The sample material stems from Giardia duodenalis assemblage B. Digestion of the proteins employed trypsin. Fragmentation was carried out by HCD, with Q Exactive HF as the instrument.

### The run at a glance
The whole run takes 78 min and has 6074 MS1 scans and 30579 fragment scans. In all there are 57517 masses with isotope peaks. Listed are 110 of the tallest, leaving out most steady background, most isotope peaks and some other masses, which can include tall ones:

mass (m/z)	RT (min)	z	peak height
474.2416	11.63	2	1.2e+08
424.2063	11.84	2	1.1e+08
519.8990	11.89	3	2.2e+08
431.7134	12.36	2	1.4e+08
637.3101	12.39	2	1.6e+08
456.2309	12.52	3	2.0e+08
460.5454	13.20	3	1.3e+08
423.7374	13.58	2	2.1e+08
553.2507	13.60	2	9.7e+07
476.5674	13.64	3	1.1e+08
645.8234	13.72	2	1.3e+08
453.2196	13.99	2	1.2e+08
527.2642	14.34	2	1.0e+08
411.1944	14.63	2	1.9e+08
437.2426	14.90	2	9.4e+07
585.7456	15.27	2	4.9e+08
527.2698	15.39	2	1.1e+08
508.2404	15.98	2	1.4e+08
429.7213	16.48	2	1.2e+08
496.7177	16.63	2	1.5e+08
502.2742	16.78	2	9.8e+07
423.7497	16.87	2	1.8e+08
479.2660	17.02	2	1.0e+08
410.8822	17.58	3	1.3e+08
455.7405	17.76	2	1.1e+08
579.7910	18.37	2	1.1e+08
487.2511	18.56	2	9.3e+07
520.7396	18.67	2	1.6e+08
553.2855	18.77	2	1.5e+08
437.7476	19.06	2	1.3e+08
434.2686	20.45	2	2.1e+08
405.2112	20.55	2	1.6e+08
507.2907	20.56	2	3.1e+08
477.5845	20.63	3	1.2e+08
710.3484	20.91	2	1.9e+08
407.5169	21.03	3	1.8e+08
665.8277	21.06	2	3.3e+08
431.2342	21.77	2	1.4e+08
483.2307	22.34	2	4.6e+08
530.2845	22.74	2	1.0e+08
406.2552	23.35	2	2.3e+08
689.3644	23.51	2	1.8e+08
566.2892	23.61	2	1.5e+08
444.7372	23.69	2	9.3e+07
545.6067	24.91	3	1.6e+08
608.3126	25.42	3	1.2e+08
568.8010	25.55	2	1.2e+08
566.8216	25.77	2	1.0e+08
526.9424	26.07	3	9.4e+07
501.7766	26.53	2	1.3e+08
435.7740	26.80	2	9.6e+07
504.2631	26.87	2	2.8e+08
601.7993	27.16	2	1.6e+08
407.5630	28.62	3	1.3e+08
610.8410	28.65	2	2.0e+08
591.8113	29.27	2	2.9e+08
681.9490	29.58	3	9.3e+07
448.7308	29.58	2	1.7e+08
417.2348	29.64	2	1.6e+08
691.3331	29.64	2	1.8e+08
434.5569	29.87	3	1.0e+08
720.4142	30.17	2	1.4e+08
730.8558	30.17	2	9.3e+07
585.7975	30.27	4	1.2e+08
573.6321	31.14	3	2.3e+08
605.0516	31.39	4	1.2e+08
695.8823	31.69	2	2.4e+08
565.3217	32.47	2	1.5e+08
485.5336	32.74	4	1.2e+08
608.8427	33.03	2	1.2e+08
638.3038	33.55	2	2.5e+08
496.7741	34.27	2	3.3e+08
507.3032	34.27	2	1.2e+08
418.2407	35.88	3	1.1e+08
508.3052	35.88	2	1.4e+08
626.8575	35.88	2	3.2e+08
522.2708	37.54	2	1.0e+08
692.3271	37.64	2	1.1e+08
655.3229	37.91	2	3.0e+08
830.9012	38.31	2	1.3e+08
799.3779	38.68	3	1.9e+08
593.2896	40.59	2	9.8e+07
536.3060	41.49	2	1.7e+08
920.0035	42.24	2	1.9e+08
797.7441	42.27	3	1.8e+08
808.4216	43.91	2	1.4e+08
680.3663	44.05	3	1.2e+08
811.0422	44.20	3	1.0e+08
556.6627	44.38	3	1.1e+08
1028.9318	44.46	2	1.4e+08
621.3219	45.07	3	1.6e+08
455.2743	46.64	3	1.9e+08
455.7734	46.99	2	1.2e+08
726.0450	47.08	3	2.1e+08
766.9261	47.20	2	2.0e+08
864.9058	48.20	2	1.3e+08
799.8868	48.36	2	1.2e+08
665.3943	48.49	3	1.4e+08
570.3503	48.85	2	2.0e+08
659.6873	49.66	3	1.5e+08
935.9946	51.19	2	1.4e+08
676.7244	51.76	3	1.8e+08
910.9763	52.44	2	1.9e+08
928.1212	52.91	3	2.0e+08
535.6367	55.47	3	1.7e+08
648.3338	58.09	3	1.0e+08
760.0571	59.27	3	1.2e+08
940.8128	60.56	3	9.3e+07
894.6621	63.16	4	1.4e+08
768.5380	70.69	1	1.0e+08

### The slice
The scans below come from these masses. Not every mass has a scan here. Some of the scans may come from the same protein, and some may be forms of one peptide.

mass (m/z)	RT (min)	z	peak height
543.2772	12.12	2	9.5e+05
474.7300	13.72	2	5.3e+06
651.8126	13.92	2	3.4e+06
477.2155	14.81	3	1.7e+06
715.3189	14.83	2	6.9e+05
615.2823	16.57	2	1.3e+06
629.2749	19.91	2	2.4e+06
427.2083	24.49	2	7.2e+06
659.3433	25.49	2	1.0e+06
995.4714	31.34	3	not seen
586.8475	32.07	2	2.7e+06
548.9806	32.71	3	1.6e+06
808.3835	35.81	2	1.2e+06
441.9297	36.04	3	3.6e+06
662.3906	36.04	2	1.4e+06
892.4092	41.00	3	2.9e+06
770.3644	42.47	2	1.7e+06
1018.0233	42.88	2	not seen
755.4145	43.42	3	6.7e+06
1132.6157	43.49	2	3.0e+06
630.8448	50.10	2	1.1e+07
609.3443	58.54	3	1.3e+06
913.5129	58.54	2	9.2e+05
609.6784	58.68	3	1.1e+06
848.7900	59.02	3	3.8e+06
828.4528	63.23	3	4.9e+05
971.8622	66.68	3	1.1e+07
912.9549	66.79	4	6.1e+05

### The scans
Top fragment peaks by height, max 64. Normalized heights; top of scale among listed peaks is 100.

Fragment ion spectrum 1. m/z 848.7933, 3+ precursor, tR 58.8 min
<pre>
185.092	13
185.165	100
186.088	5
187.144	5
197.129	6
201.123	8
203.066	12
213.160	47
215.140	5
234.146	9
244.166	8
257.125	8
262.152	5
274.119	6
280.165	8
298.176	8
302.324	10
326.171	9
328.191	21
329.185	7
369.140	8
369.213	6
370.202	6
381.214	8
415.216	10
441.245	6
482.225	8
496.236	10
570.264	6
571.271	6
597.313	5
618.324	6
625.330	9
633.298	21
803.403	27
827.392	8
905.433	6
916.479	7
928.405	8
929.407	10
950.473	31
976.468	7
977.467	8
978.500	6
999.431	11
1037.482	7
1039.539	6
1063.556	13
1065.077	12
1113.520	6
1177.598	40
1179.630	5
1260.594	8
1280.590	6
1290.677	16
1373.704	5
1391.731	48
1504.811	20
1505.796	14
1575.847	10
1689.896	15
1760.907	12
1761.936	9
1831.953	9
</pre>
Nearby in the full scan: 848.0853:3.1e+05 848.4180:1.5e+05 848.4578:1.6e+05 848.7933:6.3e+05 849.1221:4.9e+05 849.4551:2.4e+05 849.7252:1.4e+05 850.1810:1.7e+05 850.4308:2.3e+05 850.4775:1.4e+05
Suggested sequence: IVDSPSIAANAITINLFGLHDFSK with an M+1 precursor
ID confidence: high
Peak assignments: 185.092 int SP | 185.165 a2+ | 186.088 int AN | 187.144 int IT-CO | 197.129 int IT-H2O | 201.123 int SI | 203.066 int DS | 213.160 b2+ | 215.140 int IT | 234.146 y2+ | 257.125 int AAN | 280.165 int PSI-H2O | 298.176 int PSI | 328.191 b3+ | 369.213 int PSIA | 381.214 y3+ | 415.216 b4+ | 496.236 y4+ | 633.298 y5+ | 803.403 y7+ | 916.479 y17++ | 950.473 y8+ | 1039.539 b11+ | 1063.556 y9+ | 1065.077 y20++ | 1177.598 y10+ | 1290.677 y11+ | 1373.704 y12-H2O+ | 1391.731 y12+ | 1504.811 y13+ | 1575.847 y14+ | 1689.896 y15+ | 1760.907 y16+ | 1831.953 y17+

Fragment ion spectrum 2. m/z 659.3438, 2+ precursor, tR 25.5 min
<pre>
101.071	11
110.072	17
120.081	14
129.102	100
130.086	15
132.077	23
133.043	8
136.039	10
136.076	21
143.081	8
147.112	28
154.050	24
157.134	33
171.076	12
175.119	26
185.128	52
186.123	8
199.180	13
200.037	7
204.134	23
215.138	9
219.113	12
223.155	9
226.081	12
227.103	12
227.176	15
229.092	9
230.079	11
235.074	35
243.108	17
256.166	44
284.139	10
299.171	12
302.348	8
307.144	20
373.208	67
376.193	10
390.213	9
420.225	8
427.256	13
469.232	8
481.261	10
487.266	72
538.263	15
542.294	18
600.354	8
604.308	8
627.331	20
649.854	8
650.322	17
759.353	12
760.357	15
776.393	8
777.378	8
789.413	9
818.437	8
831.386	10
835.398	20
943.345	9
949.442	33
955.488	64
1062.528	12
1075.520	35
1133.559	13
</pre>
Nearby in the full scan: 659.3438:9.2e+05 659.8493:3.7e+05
Suggested sequence: IAALNGQTEIC[Carbamidomethyl]K
ID confidence: high
Peak assignments: 101.071 imm. Q | 129.102 y1-H2O+ | 130.086 y1-NH3+ | 133.043 imm. C(cam) | 147.112 y1+ | 157.134 a2+ | 185.128 b2+ | 256.166 b3+ | 299.171 int ALN | 307.144 y2+ | 420.225 y3+ | 650.322 y5+ | 835.398 y7+ | 949.442 y8+ | 1062.528 y9+ | 1133.559 y10+
Probable second peptide in the scan: SM[Oxidation]KPEEIPWGK/2 at m/z 659.33, with 204.134 y2+ | 235.074 b2+ | 390.213 y3+ | 487.266 y4+ | 600.354 y5+ | 955.488 y8+

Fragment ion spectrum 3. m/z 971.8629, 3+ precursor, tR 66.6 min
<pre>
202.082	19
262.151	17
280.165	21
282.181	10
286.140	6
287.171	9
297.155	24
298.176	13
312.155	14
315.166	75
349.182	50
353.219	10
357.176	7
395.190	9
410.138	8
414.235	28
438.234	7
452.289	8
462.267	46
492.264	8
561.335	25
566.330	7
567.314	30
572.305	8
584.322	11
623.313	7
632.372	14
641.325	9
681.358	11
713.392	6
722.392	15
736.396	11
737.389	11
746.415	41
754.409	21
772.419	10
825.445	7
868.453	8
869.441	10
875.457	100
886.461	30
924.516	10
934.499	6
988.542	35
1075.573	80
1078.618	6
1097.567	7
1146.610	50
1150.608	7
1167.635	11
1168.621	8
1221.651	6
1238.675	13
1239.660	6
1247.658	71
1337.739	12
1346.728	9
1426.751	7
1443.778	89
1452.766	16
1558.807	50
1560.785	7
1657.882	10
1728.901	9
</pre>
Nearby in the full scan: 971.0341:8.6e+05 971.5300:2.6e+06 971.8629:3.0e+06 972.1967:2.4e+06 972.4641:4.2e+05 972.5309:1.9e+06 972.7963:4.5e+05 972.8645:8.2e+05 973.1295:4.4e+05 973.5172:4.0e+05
Suggested sequence: no peptide assigned

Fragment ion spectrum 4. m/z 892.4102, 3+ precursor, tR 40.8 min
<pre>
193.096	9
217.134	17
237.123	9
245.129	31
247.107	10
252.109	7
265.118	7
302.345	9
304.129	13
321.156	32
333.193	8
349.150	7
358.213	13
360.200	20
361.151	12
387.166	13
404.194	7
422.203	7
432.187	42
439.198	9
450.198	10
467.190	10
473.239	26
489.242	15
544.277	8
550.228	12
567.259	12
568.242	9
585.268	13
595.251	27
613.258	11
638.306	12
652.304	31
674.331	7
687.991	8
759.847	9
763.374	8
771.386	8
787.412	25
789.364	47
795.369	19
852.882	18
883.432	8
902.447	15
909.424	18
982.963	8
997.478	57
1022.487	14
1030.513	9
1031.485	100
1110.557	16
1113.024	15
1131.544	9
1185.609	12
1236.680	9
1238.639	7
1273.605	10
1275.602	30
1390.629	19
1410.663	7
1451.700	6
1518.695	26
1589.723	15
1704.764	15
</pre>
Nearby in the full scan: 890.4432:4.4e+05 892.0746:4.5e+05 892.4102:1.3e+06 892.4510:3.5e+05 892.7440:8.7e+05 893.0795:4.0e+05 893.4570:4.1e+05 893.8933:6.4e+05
Suggested sequence: not identified

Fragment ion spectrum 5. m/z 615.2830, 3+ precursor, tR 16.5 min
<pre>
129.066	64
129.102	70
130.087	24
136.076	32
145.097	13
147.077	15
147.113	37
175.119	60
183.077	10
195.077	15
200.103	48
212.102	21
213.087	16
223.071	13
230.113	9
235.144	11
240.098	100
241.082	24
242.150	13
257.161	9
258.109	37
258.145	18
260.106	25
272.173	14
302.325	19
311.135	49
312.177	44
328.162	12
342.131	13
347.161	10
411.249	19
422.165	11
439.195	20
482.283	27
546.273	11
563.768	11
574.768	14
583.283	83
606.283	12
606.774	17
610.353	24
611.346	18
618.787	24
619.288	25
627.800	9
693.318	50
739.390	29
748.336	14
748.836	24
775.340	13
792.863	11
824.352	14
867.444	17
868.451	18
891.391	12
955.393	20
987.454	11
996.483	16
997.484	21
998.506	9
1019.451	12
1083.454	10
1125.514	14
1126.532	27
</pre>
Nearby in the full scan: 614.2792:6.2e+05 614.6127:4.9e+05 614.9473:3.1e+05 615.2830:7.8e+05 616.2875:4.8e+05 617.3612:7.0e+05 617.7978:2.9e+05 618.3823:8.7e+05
Suggested sequence: EQAQMQEEQEQAVHR with an M+3 precursor
ID confidence: medium
Alternatives: EQAQMQ[Deamidated]EEQEQAVHR with an M+2 precursor (very low)
Either deamidation, or the instrument picked a heavier isotope.
Peak assignments for the first candidate: 175.119 y1+ | 230.113 a2+ | 240.098 b2-H2O+ | 241.082 b2-NH3+ | 258.109 b2+ | 311.135 b3-H2O+ | 312.177 y2+ | 328.162 int QAQ | 411.249 y3+ | 439.195 b4-H2O+ | 482.283 y4+ | 610.353 y5+ | 618.787 y10-NH3++ | 619.288 y10-NH3++ 13C | 739.390 y6+ | 748.336 y12-NH3++ | 748.836 y12-NH3++ 13C | 867.444 y7+ | 868.451 y7+ 13C | 996.483 y8+ | 997.484 y8+ 13C | 1125.514 y9+

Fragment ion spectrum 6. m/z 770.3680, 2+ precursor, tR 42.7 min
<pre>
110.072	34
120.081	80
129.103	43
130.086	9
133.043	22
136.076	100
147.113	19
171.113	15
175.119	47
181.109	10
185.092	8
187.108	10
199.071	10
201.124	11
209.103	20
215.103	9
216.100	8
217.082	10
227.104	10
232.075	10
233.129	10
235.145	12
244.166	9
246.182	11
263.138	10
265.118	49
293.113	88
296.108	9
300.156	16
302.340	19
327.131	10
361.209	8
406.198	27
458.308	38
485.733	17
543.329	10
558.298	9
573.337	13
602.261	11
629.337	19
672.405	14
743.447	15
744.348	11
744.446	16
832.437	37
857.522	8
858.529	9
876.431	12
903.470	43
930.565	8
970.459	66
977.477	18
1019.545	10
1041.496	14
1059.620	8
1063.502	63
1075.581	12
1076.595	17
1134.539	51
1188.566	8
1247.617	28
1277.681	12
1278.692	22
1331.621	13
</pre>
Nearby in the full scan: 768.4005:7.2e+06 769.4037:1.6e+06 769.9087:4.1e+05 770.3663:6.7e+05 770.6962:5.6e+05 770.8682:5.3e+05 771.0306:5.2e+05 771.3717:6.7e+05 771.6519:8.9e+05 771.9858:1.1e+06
Suggested sequence: YELAC[Carbamidomethyl]AC[Carbamidomethyl]VDGLLR
ID confidence: high
Peak assignments: 133.043 imm. C(cam) | 136.076 imm. Y | 171.113 int GL | 175.119 y1+ | 187.108 int VD-CO | 215.103 int VD | 232.075 int AC[Carbamidomethyl] | 265.118 a2+ | 293.113 b2+ | 406.198 b3+ | 458.308 y4+ | 573.337 y5+ | 672.405 y6+ | 832.437 y7+ | 903.470 y8+ | 1063.502 y9+ | 1134.539 y10+ | 1247.617 y11+

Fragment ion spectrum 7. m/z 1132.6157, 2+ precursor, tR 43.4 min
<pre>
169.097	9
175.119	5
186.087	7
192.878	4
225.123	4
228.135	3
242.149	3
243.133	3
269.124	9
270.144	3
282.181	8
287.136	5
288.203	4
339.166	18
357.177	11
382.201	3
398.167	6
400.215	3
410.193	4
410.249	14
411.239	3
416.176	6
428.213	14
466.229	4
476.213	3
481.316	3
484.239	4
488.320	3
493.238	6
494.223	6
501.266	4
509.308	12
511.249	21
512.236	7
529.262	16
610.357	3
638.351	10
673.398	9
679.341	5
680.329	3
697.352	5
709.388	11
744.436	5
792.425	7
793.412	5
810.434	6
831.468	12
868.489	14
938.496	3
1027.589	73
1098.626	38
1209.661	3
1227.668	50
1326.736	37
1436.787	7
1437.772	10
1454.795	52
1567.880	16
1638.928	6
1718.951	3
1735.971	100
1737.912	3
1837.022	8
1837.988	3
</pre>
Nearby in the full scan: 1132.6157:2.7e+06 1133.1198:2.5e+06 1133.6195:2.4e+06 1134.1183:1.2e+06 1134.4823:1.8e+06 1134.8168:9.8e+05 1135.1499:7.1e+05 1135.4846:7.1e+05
Suggested sequence: ELNATPAIQVEAPVSAGQTVLR
ID confidence: high
Peak assignments: 169.097 int PA | 175.119 y1+ | 186.087 int NA | 225.123 b2-H2O+ | 228.135 int LN | 242.149 int IQ | 243.133 b2+ | 269.124 int NAT-H2O | 270.144 int ATP | 282.181 int PAI | 287.136 int NAT | 288.203 y2+ | 339.166 b3-H2O+ | 357.177 b3+ | 428.213 b4+ | 488.320 y4+ | 501.266 a5+ | 509.308 int PAIQV | 511.249 b5-H2O+ | 512.236 b5-NH3+ | 529.262 b5+ | 638.351 int PAIQVE | 673.398 y6+ | 679.341 b7-H2O+ | 680.329 b7-NH3+ | 697.352 b7+ | 744.436 y7+ | 792.425 b8-H2O+ | 793.412 b8-NH3+ | 810.434 b8+ | 831.468 y8+ | 868.489 y17++ | 938.496 b9+ | 1027.589 y10+ | 1098.626 y11+ | 1209.661 y12-H2O+ | 1227.668 y12+ | 1326.736 y13+ | 1436.787 y14-H2O+ | 1437.772 y14-NH3+ | 1454.795 y14+ | 1567.880 y15+ | 1638.928 y16+ | 1718.951 y17-NH3+ | 1735.971 y17+ | 1837.022 y18+

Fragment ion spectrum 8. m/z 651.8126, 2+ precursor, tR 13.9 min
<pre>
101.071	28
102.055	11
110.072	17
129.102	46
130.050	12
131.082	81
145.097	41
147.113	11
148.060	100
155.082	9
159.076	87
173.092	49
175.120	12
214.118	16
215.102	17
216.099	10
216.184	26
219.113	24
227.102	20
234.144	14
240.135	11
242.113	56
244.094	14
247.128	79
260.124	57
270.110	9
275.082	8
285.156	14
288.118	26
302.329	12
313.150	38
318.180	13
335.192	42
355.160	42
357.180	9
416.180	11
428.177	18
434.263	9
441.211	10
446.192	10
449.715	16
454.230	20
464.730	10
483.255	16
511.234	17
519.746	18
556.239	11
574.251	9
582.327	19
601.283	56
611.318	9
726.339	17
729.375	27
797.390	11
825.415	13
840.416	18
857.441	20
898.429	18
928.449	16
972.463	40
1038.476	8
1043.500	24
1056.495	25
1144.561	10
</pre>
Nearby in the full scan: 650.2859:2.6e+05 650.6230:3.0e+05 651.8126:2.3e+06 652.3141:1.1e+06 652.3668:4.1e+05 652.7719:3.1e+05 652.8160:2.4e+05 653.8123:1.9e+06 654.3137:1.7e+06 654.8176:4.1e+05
Suggested sequence: SATADQKPEQVE
ID confidence: high
Peak assignments: 101.071 imm. Q | 102.055 imm. E | 130.050 y1-H2O+ | 131.082 a2+ | 145.097 int AT-CO | 148.060 y1+ | 155.082 int AT-H2O | 159.076 b2+ | 173.092 int AT | 216.099 int DQ-CO | 227.102 int PE | 242.113 b3-H2O+ | 244.094 int DQ | 247.128 y2+ | 260.124 b3+ | 270.110 int TAD-H2O | 288.118 int TAD | 313.150 b4-H2O+ | 355.160 int PEQ | 357.180 y3-H2O+ | 416.180 int TADQ | 428.177 b5-H2O+ | 446.192 b5+ | 454.230 int PEQV | 483.255 int QKPE | 519.746 b10-H2O++ | 556.239 b6-H2O+ | 574.251 b6+ | 601.283 y5+ | 729.375 y6+ | 840.416 y7-NH3+ | 857.441 y7+ | 972.463 y8+ | 1038.476 b10-H2O+ | 1043.500 y9+ | 1056.495 b10+

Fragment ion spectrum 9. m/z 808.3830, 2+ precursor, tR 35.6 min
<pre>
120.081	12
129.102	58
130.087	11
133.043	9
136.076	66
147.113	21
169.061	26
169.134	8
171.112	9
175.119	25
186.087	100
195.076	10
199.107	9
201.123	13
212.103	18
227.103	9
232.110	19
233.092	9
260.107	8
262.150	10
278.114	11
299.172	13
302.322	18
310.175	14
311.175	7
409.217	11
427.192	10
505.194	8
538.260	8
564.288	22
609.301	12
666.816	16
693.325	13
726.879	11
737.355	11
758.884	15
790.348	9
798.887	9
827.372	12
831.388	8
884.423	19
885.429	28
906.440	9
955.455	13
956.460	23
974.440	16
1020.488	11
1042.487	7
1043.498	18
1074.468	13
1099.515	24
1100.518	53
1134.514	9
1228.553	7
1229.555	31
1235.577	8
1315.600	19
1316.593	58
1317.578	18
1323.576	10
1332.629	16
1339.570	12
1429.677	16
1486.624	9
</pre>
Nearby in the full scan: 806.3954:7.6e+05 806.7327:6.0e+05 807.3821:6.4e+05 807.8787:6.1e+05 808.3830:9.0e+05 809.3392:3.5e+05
Suggested sequence: GQLSEGSAFQAEFSR with an M+2 precursor
ID confidence: high
Peak assignments: 120.081 imm. F | 169.061 b2-NH3+ | 175.119 y1+ | 186.087 b2+ | 262.150 y2+ | 299.172 b3+ | 409.217 y3+ | 538.260 y4+ | 609.301 y5+ | 737.355 y6+ | 884.423 y7+ | 885.429 y7+ 13C | 955.455 y8+ | 956.460 y8+ 13C | 1042.487 y9+ | 1043.498 y9+ 13C | 1099.515 y10+ | 1100.518 y10+ 13C | 1228.553 y11+ | 1229.555 y11+ 13C | 1315.600 y12+ | 1316.593 y12+ 13C

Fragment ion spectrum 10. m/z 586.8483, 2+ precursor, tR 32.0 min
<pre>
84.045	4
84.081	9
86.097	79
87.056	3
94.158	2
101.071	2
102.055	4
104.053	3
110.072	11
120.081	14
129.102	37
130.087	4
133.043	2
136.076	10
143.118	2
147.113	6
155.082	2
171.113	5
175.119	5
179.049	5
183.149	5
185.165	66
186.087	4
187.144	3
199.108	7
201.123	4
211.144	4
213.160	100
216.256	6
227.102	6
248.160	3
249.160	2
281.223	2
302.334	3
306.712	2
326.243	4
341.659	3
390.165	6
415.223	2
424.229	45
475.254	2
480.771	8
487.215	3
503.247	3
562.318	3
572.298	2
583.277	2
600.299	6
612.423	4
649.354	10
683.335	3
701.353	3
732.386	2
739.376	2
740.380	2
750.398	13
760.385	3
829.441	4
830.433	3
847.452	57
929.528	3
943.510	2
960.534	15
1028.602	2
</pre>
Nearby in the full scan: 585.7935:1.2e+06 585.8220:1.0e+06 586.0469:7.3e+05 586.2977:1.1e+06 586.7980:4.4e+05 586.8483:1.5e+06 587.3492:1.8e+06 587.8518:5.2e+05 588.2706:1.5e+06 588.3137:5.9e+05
Suggested sequence: IVLPTSSNLTK
ID confidence: high
Peak assignments: 84.081 imm. K-NH3 | 86.097 imm. L/I | 87.056 imm. N | 129.102 y1-H2O+ | 130.087 y1-NH3+ | 147.113 y1+ | 171.113 int PT-CO | 183.149 int LP-CO | 185.165 a2+ | 199.108 int PT | 211.144 int LP | 213.160 b2+ | 248.160 y2+ | 326.243 b3+ | 415.223 y8-H2O++ | 424.229 y8++ | 480.771 y9++ | 487.215 int PTSSN | 562.318 y5+ | 600.299 int PTSSNL | 649.354 y6+ | 732.386 y7-H2O+ | 750.398 y7+ | 829.441 y8-H2O+ | 847.452 y8+ | 943.510 y9-NH3+ | 960.534 y9+

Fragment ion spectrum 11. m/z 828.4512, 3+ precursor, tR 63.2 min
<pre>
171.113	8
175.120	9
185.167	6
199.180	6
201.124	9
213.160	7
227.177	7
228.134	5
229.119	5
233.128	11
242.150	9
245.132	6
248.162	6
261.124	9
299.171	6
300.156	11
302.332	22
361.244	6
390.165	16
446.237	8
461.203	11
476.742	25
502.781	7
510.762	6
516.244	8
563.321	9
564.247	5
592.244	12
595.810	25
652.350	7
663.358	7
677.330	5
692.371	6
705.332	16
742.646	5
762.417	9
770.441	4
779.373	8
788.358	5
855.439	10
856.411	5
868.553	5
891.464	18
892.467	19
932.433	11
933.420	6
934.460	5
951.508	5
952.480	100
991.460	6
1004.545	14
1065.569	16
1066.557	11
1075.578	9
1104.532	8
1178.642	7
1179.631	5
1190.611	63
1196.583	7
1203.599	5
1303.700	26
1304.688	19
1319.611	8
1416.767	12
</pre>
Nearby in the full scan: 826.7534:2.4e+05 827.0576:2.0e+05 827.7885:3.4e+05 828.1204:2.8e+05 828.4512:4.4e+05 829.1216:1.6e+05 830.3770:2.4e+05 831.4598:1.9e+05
Suggested sequence: AVQLNHVEIADILIPYEAMLTK with an M+2 precursor
ID confidence: high
Peak assignments: 171.113 b2+ | 199.180 int IL-CO | 201.124 int VE-CO | 227.177 int IL | 228.134 int VQ | 229.119 int VE | 233.128 int PY-CO | 242.150 int QL | 245.132 int ML | 248.162 y2+ | 261.124 int PY | 299.171 b3+ | 300.156 int IAD | 361.244 y3+ | 390.165 int PYE | 446.237 b8++ | 461.203 int PYEA | 476.742 y8++ | 502.781 b9++ | 563.321 y5+ | 592.244 int PYEAM | 595.810 b11++ | 652.350 b12++ | 663.358 b6+ | 692.371 y6+ | 762.417 b7+ | 855.439 y7+ | 891.464 b8+ | 892.467 b8+ 13C | 934.460 y8-H2O+ | 951.508 b17-NH3++ | 952.480 y8+ | 1004.545 b9+ | 1065.569 y9+ | 1075.578 b10+ | 1178.642 y10+ | 1190.611 b11+ | 1303.700 b12+ | 1416.767 b13+

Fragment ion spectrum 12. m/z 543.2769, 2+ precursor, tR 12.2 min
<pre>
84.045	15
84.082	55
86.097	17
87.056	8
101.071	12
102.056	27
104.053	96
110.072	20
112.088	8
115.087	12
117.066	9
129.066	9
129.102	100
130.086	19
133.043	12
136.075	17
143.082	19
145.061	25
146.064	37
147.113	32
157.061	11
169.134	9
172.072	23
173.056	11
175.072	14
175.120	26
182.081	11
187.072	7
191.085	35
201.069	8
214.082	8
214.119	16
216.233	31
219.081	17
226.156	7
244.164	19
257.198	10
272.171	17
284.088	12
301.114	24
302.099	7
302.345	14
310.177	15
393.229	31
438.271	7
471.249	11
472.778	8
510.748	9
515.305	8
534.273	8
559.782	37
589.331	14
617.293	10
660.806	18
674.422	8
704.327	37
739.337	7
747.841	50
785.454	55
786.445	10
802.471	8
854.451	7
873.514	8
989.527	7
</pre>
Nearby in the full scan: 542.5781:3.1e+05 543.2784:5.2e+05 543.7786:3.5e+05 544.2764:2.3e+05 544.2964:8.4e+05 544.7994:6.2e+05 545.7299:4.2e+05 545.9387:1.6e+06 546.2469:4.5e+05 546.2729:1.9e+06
Suggested sequence: SGSSETVKKY
ID confidence: fairly high
Peak assignments: 84.045 imm. E-H2O | 84.082 imm. K-NH3 | 102.056 imm. E | 117.066 a2+ | 136.075 imm. Y | 145.061 b2+ | 182.081 y1+ | 214.082 b3-H2O+ | 301.114 b4-H2O+ | 310.177 y2+ | 438.271 y3+ | 471.249 y8++ | 534.273 prec-H2O++

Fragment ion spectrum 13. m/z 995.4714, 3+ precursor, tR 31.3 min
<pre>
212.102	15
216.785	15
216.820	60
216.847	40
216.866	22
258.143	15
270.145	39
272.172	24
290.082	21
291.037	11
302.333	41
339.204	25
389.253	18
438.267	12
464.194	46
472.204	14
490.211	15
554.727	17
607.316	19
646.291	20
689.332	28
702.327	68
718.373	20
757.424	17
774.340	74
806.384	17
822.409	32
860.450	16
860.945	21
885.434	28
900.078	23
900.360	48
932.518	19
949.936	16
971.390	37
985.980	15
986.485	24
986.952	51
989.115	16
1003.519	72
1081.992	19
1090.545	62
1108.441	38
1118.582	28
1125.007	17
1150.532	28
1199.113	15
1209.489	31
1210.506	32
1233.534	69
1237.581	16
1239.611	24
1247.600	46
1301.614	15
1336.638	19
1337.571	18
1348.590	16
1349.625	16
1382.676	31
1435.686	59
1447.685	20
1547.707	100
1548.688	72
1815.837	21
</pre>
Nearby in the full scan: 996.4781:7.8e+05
Suggested sequence: LATPNTHSPC[Carbamidomethyl]ASVVPLQTHASYADC[Carbamidomethyl]ER with an M+2 precursor
ID confidence: fairly high
Peak assignments: 258.143 int ASV | 270.145 int ATP | 339.204 int PLQ | 464.194 y3+ | 554.727 y9++ | 774.340 y13++ | 822.409 b8+ | 900.360 y7+ | 971.390 y8+ | 989.115 prec-NH3+++ | 1108.441 y9+ | 1150.532 b11+ | 1209.489 y10+ | 1237.581 b12+ | 1336.638 b13+ | 1337.571 y11+ | 1435.686 b14+ | 1547.707 y13+ | 1815.837 y16-NH3+

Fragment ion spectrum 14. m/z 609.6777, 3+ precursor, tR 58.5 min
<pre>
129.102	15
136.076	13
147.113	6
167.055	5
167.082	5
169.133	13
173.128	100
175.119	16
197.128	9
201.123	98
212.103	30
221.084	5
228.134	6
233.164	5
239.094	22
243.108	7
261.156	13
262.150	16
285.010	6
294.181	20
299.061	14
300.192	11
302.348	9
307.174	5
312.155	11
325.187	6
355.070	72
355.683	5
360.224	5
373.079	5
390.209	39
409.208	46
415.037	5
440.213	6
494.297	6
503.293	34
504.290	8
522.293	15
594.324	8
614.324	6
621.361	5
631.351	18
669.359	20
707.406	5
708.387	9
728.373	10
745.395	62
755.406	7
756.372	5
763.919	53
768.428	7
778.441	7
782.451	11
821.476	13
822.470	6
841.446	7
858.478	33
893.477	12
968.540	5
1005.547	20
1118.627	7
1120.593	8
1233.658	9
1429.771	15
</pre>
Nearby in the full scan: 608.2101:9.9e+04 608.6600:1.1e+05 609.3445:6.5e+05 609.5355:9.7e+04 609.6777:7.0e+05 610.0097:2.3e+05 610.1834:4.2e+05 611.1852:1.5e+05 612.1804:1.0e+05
Suggested sequence: TVVPPVDLFLNQIQSR with an M+1 precursor
ID confidence: high
Peak assignments: 169.133 int VP-CO | 173.128 a2+ | 175.119 y1+ | 197.128 int VP | 201.123 b2+ | 228.134 int LN | 243.108 int NQ | 262.150 y2+ | 294.181 int VPP | 300.192 b3+ | 307.174 y5-H2O++ | 312.155 int PVD | 390.209 y3+ | 409.208 int PPVD | 494.297 b5+ | 503.293 y4+ | 522.293 int PPVDL | 614.324 y5-NH3+ | 631.351 y5+ | 669.359 int PPVDLF | 708.387 b7+ | 728.373 y6-NH3+ | 745.395 y6+ | 755.406 y13-NH3++ | 763.919 y13++ | 821.476 b8+ | 841.446 y7-NH3+ | 858.478 y7+ | 968.540 b9+ | 1005.547 y8+ | 1118.627 y9+ | 1233.658 y10+ | 1429.771 y12+

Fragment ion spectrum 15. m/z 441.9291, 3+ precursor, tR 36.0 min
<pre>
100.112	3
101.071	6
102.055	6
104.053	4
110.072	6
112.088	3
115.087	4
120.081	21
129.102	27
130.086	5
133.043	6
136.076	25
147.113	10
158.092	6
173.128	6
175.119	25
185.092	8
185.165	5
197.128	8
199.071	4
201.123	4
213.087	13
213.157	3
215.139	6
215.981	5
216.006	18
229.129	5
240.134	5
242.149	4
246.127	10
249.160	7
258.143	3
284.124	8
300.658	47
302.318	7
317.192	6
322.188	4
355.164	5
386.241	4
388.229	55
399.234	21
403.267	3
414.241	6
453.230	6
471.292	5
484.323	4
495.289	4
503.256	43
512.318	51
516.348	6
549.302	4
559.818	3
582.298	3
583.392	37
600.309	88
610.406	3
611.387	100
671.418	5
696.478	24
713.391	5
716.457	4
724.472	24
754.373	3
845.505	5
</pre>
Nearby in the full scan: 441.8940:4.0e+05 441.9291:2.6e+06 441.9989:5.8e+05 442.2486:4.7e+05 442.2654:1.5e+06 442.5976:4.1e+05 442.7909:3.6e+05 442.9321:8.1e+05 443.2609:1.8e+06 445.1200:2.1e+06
Suggested sequence: RIEIVLPDAAAR
ID confidence: high
Peak assignments: 102.055 imm. E | 112.088 imm. R-NH3 | 158.092 y1-NH3+ | 175.119 y1+ | 185.092 int PD-CO | 185.165 int IV-CO | 213.087 int PD | 213.157 int IV | 229.129 y2-NH3+ | 284.124 int PDA | 300.658 y6++ | 317.192 y3+ | 388.229 y4+ | 399.234 b3+ | 484.323 a4+ | 495.289 b4-NH3+ | 503.256 y5+ | 512.318 b4+ | 582.298 y6-H2O+ | 583.392 a5+ | 600.309 y6+ | 611.387 b5+ | 696.478 a6+ | 713.391 y7+ | 724.472 b6+

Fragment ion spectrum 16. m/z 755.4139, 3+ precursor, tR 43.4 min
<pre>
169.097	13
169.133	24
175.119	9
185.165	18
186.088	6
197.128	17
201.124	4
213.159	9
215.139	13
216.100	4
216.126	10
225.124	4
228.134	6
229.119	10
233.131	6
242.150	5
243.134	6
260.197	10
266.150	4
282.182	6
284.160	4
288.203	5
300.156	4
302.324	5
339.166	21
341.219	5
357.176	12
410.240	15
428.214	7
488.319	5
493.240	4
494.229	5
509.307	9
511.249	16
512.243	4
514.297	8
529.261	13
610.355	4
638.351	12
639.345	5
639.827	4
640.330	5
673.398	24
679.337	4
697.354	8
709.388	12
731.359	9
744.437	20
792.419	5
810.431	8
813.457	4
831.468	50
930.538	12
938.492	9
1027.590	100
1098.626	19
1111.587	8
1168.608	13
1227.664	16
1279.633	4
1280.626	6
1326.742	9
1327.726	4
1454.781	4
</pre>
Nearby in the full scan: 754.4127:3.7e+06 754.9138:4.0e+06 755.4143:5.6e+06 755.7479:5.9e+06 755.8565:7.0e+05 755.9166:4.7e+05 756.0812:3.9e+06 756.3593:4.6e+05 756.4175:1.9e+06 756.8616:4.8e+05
The same neutral mass as scan 7, in a different charge state and at about the same time. Recurring here: scan 7's y4+, y6+, y7+, y8+, y10+, y11+, y12+ and y13+.
Suggested sequence: ELNATPAIQVEAPVSAGQTVLR
ID confidence: high
Peak assignments: 169.097 int PA | 169.133 int PV-CO | 175.119 y1+ | 185.165 int VL-CO | 186.088 int NA | 197.128 int PV | 201.124 int TV | 213.159 int VL | 215.139 a2+ | 216.100 int SAG | 225.124 b2-H2O+ | 228.134 int LN | 229.119 int VE | 242.150 int IQ | 243.134 b2+ | 266.150 int PVS-H2O | 282.182 int PAI | 284.160 int PVS | 288.203 y2+ | 300.156 int VEA | 339.166 b3-H2O+ | 341.219 int IQV | 357.176 b3+ | 410.240 int PAIQ | 428.214 b4+ | 488.319 y4+ | 509.307 int PAIQV | 511.249 b5-H2O+ | 514.297 y10++ | 529.261 b5+ | 638.351 int PAIQVE | 673.398 y6+ | 679.337 b7-H2O+ | 697.354 b7+ | 744.437 y7+ | 792.419 b8-H2O+ | 810.431 b8+ | 813.457 y8-H2O+ | 831.468 y8+ | 930.538 y9+ | 938.492 b9+ | 1027.590 y10+ | 1098.626 y11+ | 1227.664 y12+ | 1326.742 y13+

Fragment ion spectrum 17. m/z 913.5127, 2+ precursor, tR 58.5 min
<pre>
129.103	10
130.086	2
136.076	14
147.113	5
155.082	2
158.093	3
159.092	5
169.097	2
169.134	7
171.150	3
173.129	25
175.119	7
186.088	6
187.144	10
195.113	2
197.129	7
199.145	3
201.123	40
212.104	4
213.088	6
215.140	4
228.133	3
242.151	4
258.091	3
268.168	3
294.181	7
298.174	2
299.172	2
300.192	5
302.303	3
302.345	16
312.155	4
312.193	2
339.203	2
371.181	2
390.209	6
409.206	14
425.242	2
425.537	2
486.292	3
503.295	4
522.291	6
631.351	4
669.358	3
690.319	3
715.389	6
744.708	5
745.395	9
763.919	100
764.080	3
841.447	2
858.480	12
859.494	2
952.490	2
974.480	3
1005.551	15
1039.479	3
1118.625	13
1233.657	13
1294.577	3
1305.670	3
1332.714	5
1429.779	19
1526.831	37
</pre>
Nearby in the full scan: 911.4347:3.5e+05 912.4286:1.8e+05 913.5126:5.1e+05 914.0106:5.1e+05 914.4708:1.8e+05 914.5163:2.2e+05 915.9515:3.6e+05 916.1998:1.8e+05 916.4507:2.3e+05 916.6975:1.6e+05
Suggested sequence: TVVPPVDLFLNQIQSR
ID confidence: high
Peak assignments: 158.093 y1-NH3+ | 169.134 int VP-CO | 171.150 int VV-CO | 173.129 a2+ | 175.119 y1+ | 195.113 int PP | 197.129 int VP | 199.145 int VV | 201.123 b2+ | 228.133 int LN | 242.151 int QI | 294.181 int VPP | 300.192 b3+ | 312.155 int PVD | 390.209 y3+ | 409.206 int PPVD | 425.242 int PVDL | 503.295 y4+ | 522.291 int PPVDL | 631.351 y5+ | 669.358 int PPVDLF | 715.389 y12++ | 745.395 y6+ | 763.919 y13++ | 841.447 y7-NH3+ | 858.480 y7+ | 1005.551 y8+ | 1118.625 y9+ | 1233.657 y10+ | 1332.714 y11+ | 1429.779 y12+ | 1526.831 y13+

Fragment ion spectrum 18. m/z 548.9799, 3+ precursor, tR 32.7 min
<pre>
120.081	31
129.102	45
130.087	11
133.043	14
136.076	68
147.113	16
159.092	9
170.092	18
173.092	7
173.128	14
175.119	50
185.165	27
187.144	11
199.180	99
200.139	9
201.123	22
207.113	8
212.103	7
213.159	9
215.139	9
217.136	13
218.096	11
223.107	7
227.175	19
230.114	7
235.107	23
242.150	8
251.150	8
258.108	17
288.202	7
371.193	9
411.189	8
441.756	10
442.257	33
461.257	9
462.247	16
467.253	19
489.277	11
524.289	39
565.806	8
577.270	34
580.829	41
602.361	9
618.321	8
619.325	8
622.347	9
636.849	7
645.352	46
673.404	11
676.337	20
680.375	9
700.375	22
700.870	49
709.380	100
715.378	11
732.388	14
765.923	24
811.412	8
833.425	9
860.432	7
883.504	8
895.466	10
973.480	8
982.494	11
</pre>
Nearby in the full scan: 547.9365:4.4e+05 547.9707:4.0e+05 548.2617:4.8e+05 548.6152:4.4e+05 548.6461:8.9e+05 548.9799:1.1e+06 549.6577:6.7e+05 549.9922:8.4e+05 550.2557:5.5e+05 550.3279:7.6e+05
Suggested sequence: not identified

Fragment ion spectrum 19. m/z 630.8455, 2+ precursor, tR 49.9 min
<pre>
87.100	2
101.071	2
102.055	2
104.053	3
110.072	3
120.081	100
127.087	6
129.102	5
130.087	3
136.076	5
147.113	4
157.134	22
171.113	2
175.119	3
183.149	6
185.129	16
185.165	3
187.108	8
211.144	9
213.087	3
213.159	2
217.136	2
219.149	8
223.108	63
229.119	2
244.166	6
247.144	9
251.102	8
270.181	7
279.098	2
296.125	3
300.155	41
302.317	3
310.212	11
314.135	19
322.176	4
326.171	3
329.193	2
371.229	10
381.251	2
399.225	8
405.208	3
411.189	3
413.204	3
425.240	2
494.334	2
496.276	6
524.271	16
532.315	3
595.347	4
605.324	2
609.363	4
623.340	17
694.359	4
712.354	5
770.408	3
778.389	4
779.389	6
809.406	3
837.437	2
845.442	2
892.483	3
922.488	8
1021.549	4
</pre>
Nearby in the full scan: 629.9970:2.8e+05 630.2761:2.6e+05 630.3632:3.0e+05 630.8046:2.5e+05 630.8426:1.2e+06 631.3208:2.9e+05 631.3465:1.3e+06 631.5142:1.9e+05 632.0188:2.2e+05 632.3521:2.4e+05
Suggested sequence: not identified

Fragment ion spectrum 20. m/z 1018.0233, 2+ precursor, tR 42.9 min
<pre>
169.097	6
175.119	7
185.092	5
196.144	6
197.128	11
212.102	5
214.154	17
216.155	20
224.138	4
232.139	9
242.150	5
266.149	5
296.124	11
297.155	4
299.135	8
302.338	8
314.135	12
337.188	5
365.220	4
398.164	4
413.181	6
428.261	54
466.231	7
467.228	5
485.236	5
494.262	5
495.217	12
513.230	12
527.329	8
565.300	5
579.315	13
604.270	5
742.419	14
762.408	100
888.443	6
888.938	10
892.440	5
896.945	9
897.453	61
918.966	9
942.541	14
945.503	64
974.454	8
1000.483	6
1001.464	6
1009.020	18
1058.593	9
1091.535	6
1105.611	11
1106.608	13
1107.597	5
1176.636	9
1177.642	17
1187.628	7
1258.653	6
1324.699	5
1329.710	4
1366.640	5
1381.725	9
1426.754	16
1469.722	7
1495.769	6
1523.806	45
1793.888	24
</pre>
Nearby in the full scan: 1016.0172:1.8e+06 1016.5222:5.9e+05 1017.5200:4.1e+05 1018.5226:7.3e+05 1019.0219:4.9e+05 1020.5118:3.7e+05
Suggested sequence: QLPGGSN[Deamidated]GFAYSISQVPVGR
ID confidence: fairly high
Peak assignments: 175.119 y1+ | 212.102 int PGG | 214.154 a2+ | 224.138 b2-H2O+ | 232.139 y2+ | 242.150 b2+ | 299.135 int PGGS | 428.261 y4+ | 527.329 y5+ | 742.419 y7+ | 888.443 y18-H2O++ | 888.938 y18-NH3++ | 897.453 y18++ | 942.541 y9+ | 1009.020 prec-H2O++ | 1105.611 y10+ | 1106.608 y10+ 13C | 1176.636 y11+ | 1495.769 y14+ | 1793.888 y18+

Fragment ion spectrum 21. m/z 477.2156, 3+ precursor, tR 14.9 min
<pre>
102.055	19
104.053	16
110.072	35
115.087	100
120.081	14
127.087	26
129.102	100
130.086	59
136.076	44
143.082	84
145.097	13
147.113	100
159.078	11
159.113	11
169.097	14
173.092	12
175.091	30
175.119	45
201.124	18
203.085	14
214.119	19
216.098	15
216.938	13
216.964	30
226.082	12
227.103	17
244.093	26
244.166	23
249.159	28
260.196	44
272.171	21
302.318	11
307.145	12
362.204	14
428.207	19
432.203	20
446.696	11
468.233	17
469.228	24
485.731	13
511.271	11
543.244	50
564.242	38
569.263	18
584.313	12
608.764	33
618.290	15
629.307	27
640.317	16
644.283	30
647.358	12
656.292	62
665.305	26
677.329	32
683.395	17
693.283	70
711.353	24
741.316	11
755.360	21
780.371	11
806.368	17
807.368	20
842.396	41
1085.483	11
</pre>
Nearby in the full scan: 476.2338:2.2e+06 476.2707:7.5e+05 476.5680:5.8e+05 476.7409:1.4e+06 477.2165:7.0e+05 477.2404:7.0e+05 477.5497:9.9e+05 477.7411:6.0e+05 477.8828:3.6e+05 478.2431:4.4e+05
Suggested sequence: AAAMDQSVSHC[Carbamidomethyl]PR
ID confidence: high
Peak assignments: 104.053 imm. M | 110.072 imm. H | 115.087 a2+ | 143.082 b2+ | 175.119 y1+ | 214.119 b3+ | 272.171 y2+ | 432.203 y3+ | 485.731 y8++ | 543.244 y9++ | 569.263 y4+ | 608.764 y10++ | 644.283 y11++ | 656.292 y5+ | 755.360 y6+ | 842.396 y7+ | 1085.483 y9+

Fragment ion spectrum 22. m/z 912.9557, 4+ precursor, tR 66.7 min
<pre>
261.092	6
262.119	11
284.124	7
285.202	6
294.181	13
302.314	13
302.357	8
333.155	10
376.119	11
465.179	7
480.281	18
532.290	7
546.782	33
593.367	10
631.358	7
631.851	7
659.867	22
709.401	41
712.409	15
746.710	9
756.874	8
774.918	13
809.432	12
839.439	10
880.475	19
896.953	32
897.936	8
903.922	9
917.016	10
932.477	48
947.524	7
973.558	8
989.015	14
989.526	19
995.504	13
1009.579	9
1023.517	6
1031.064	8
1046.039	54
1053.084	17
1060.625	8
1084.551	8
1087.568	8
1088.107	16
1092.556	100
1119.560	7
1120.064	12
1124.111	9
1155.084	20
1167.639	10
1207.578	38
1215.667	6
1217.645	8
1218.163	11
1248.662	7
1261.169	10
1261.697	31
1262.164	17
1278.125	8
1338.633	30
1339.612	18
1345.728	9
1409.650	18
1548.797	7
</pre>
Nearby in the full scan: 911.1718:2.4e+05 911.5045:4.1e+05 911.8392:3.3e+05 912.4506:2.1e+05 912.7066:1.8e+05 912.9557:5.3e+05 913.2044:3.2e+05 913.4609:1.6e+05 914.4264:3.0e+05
Suggested sequence: RKPGLVFSGFTAGVMEDALNFAMDPDASELSVFK with an M+2 precursor
ID confidence: high
Peak assignments: 261.092 int ME | 262.119 int NF | 284.124 int PDA | 285.202 b2+ | 294.181 y2+ | 333.155 int NFA | 376.119 int MED | 465.179 int FAMD | 480.281 y4+ | 546.782 y10++ | 593.367 y5+ | 631.358 b12++ | 659.867 b13++ | 709.401 b14++ | 746.710 b21+++ | 774.918 b15++ | 809.432 y7+ | 839.439 b16++ | 880.475 y8+ | 896.953 b17++ | 932.477 b18++ | 989.015 b19++ | 995.504 y9+ | 1046.039 b20++ | 1092.556 y10+ | 1119.560 b21++ | 1120.064 b21++ 13C | 1155.084 b22++ | 1207.578 y11+ | 1261.697 b12+ | 1278.125 b24++ | 1338.633 y12+ | 1409.650 y13+

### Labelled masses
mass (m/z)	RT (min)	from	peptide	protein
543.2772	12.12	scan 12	SGSSETVKKY	-
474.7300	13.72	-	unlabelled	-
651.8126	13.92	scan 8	SATADQKPEQVE	-
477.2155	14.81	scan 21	AAAMDQSVSHC[Carbamidomethyl]PR	-
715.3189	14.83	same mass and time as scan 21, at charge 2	AAAMDQSVSHC[Carbamidomethyl]PR	-
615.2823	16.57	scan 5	EQAQMQEEQEQAVHR with an M+3 precursor (uncertain)	-
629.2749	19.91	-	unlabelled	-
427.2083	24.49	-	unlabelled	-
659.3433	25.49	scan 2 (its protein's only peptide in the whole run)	IAALNGQTEIC[Carbamidomethyl]K	Serine/threonine protein kinase (A0A132NTJ6) (rests on one peptide)
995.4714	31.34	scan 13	LATPNTHSPC[Carbamidomethyl]ASVVPLQTHASYADC[Carbamidomethyl]ER with an M+2 precursor	-
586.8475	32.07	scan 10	IVLPTSSNLTK	-
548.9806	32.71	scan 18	unlabelled	-
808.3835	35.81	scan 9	GQLSEGSAFQAEFSR with an M+2 precursor	-
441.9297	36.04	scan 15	RIEIVLPDAAAR	-
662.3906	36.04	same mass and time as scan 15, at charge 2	RIEIVLPDAAAR	-
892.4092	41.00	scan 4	unlabelled	-
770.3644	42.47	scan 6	YELAC[Carbamidomethyl]AC[Carbamidomethyl]VDGLLR	Cilia- and flagella-associated protein 52 (A0A132NVZ5)
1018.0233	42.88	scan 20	QLPGGSN[Deamidated]GFAYSISQVPVGR	Cilia- and flagella-associated protein 52 (A0A132NVZ5)
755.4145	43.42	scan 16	ELNATPAIQVEAPVSAGQTVLR	-
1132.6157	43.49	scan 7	ELNATPAIQVEAPVSAGQTVLR	-
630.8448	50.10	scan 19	unlabelled	-
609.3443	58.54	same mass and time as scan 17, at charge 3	TVVPPVDLFLNQIQSR	-
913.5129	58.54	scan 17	TVVPPVDLFLNQIQSR	-
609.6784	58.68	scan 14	TVVPPVDLFLNQIQSR with an M+1 precursor	-
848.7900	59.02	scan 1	IVDSPSIAANAITINLFGLHDFSK with an M+1 precursor	-
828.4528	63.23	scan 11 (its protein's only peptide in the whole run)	AVQLNHVEIADILIPYEAMLTK with an M+2 precursor	Serine/threonine protein kinase (A0A132NTJ6) (rests on one peptide)
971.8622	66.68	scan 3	unlabelled	-
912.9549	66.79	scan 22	RKPGLVFSGFTAGVMEDALNFAMDPDASELSVFK with an M+2 precursor	-

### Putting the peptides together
- Scans 2 and 11: 2 peptides of Serine/threonine protein kinase (QR46_2627, A0A132NTJ6). These scans cover residues 602-613 and 893-914 of its 1195 residues.
- Scans 6 and 20: 2 peptides of Cilia- and flagella-associated protein 52 (QR46_1746, A0A132NVZ5). These scans cover residues 566-598 of its 702 residues.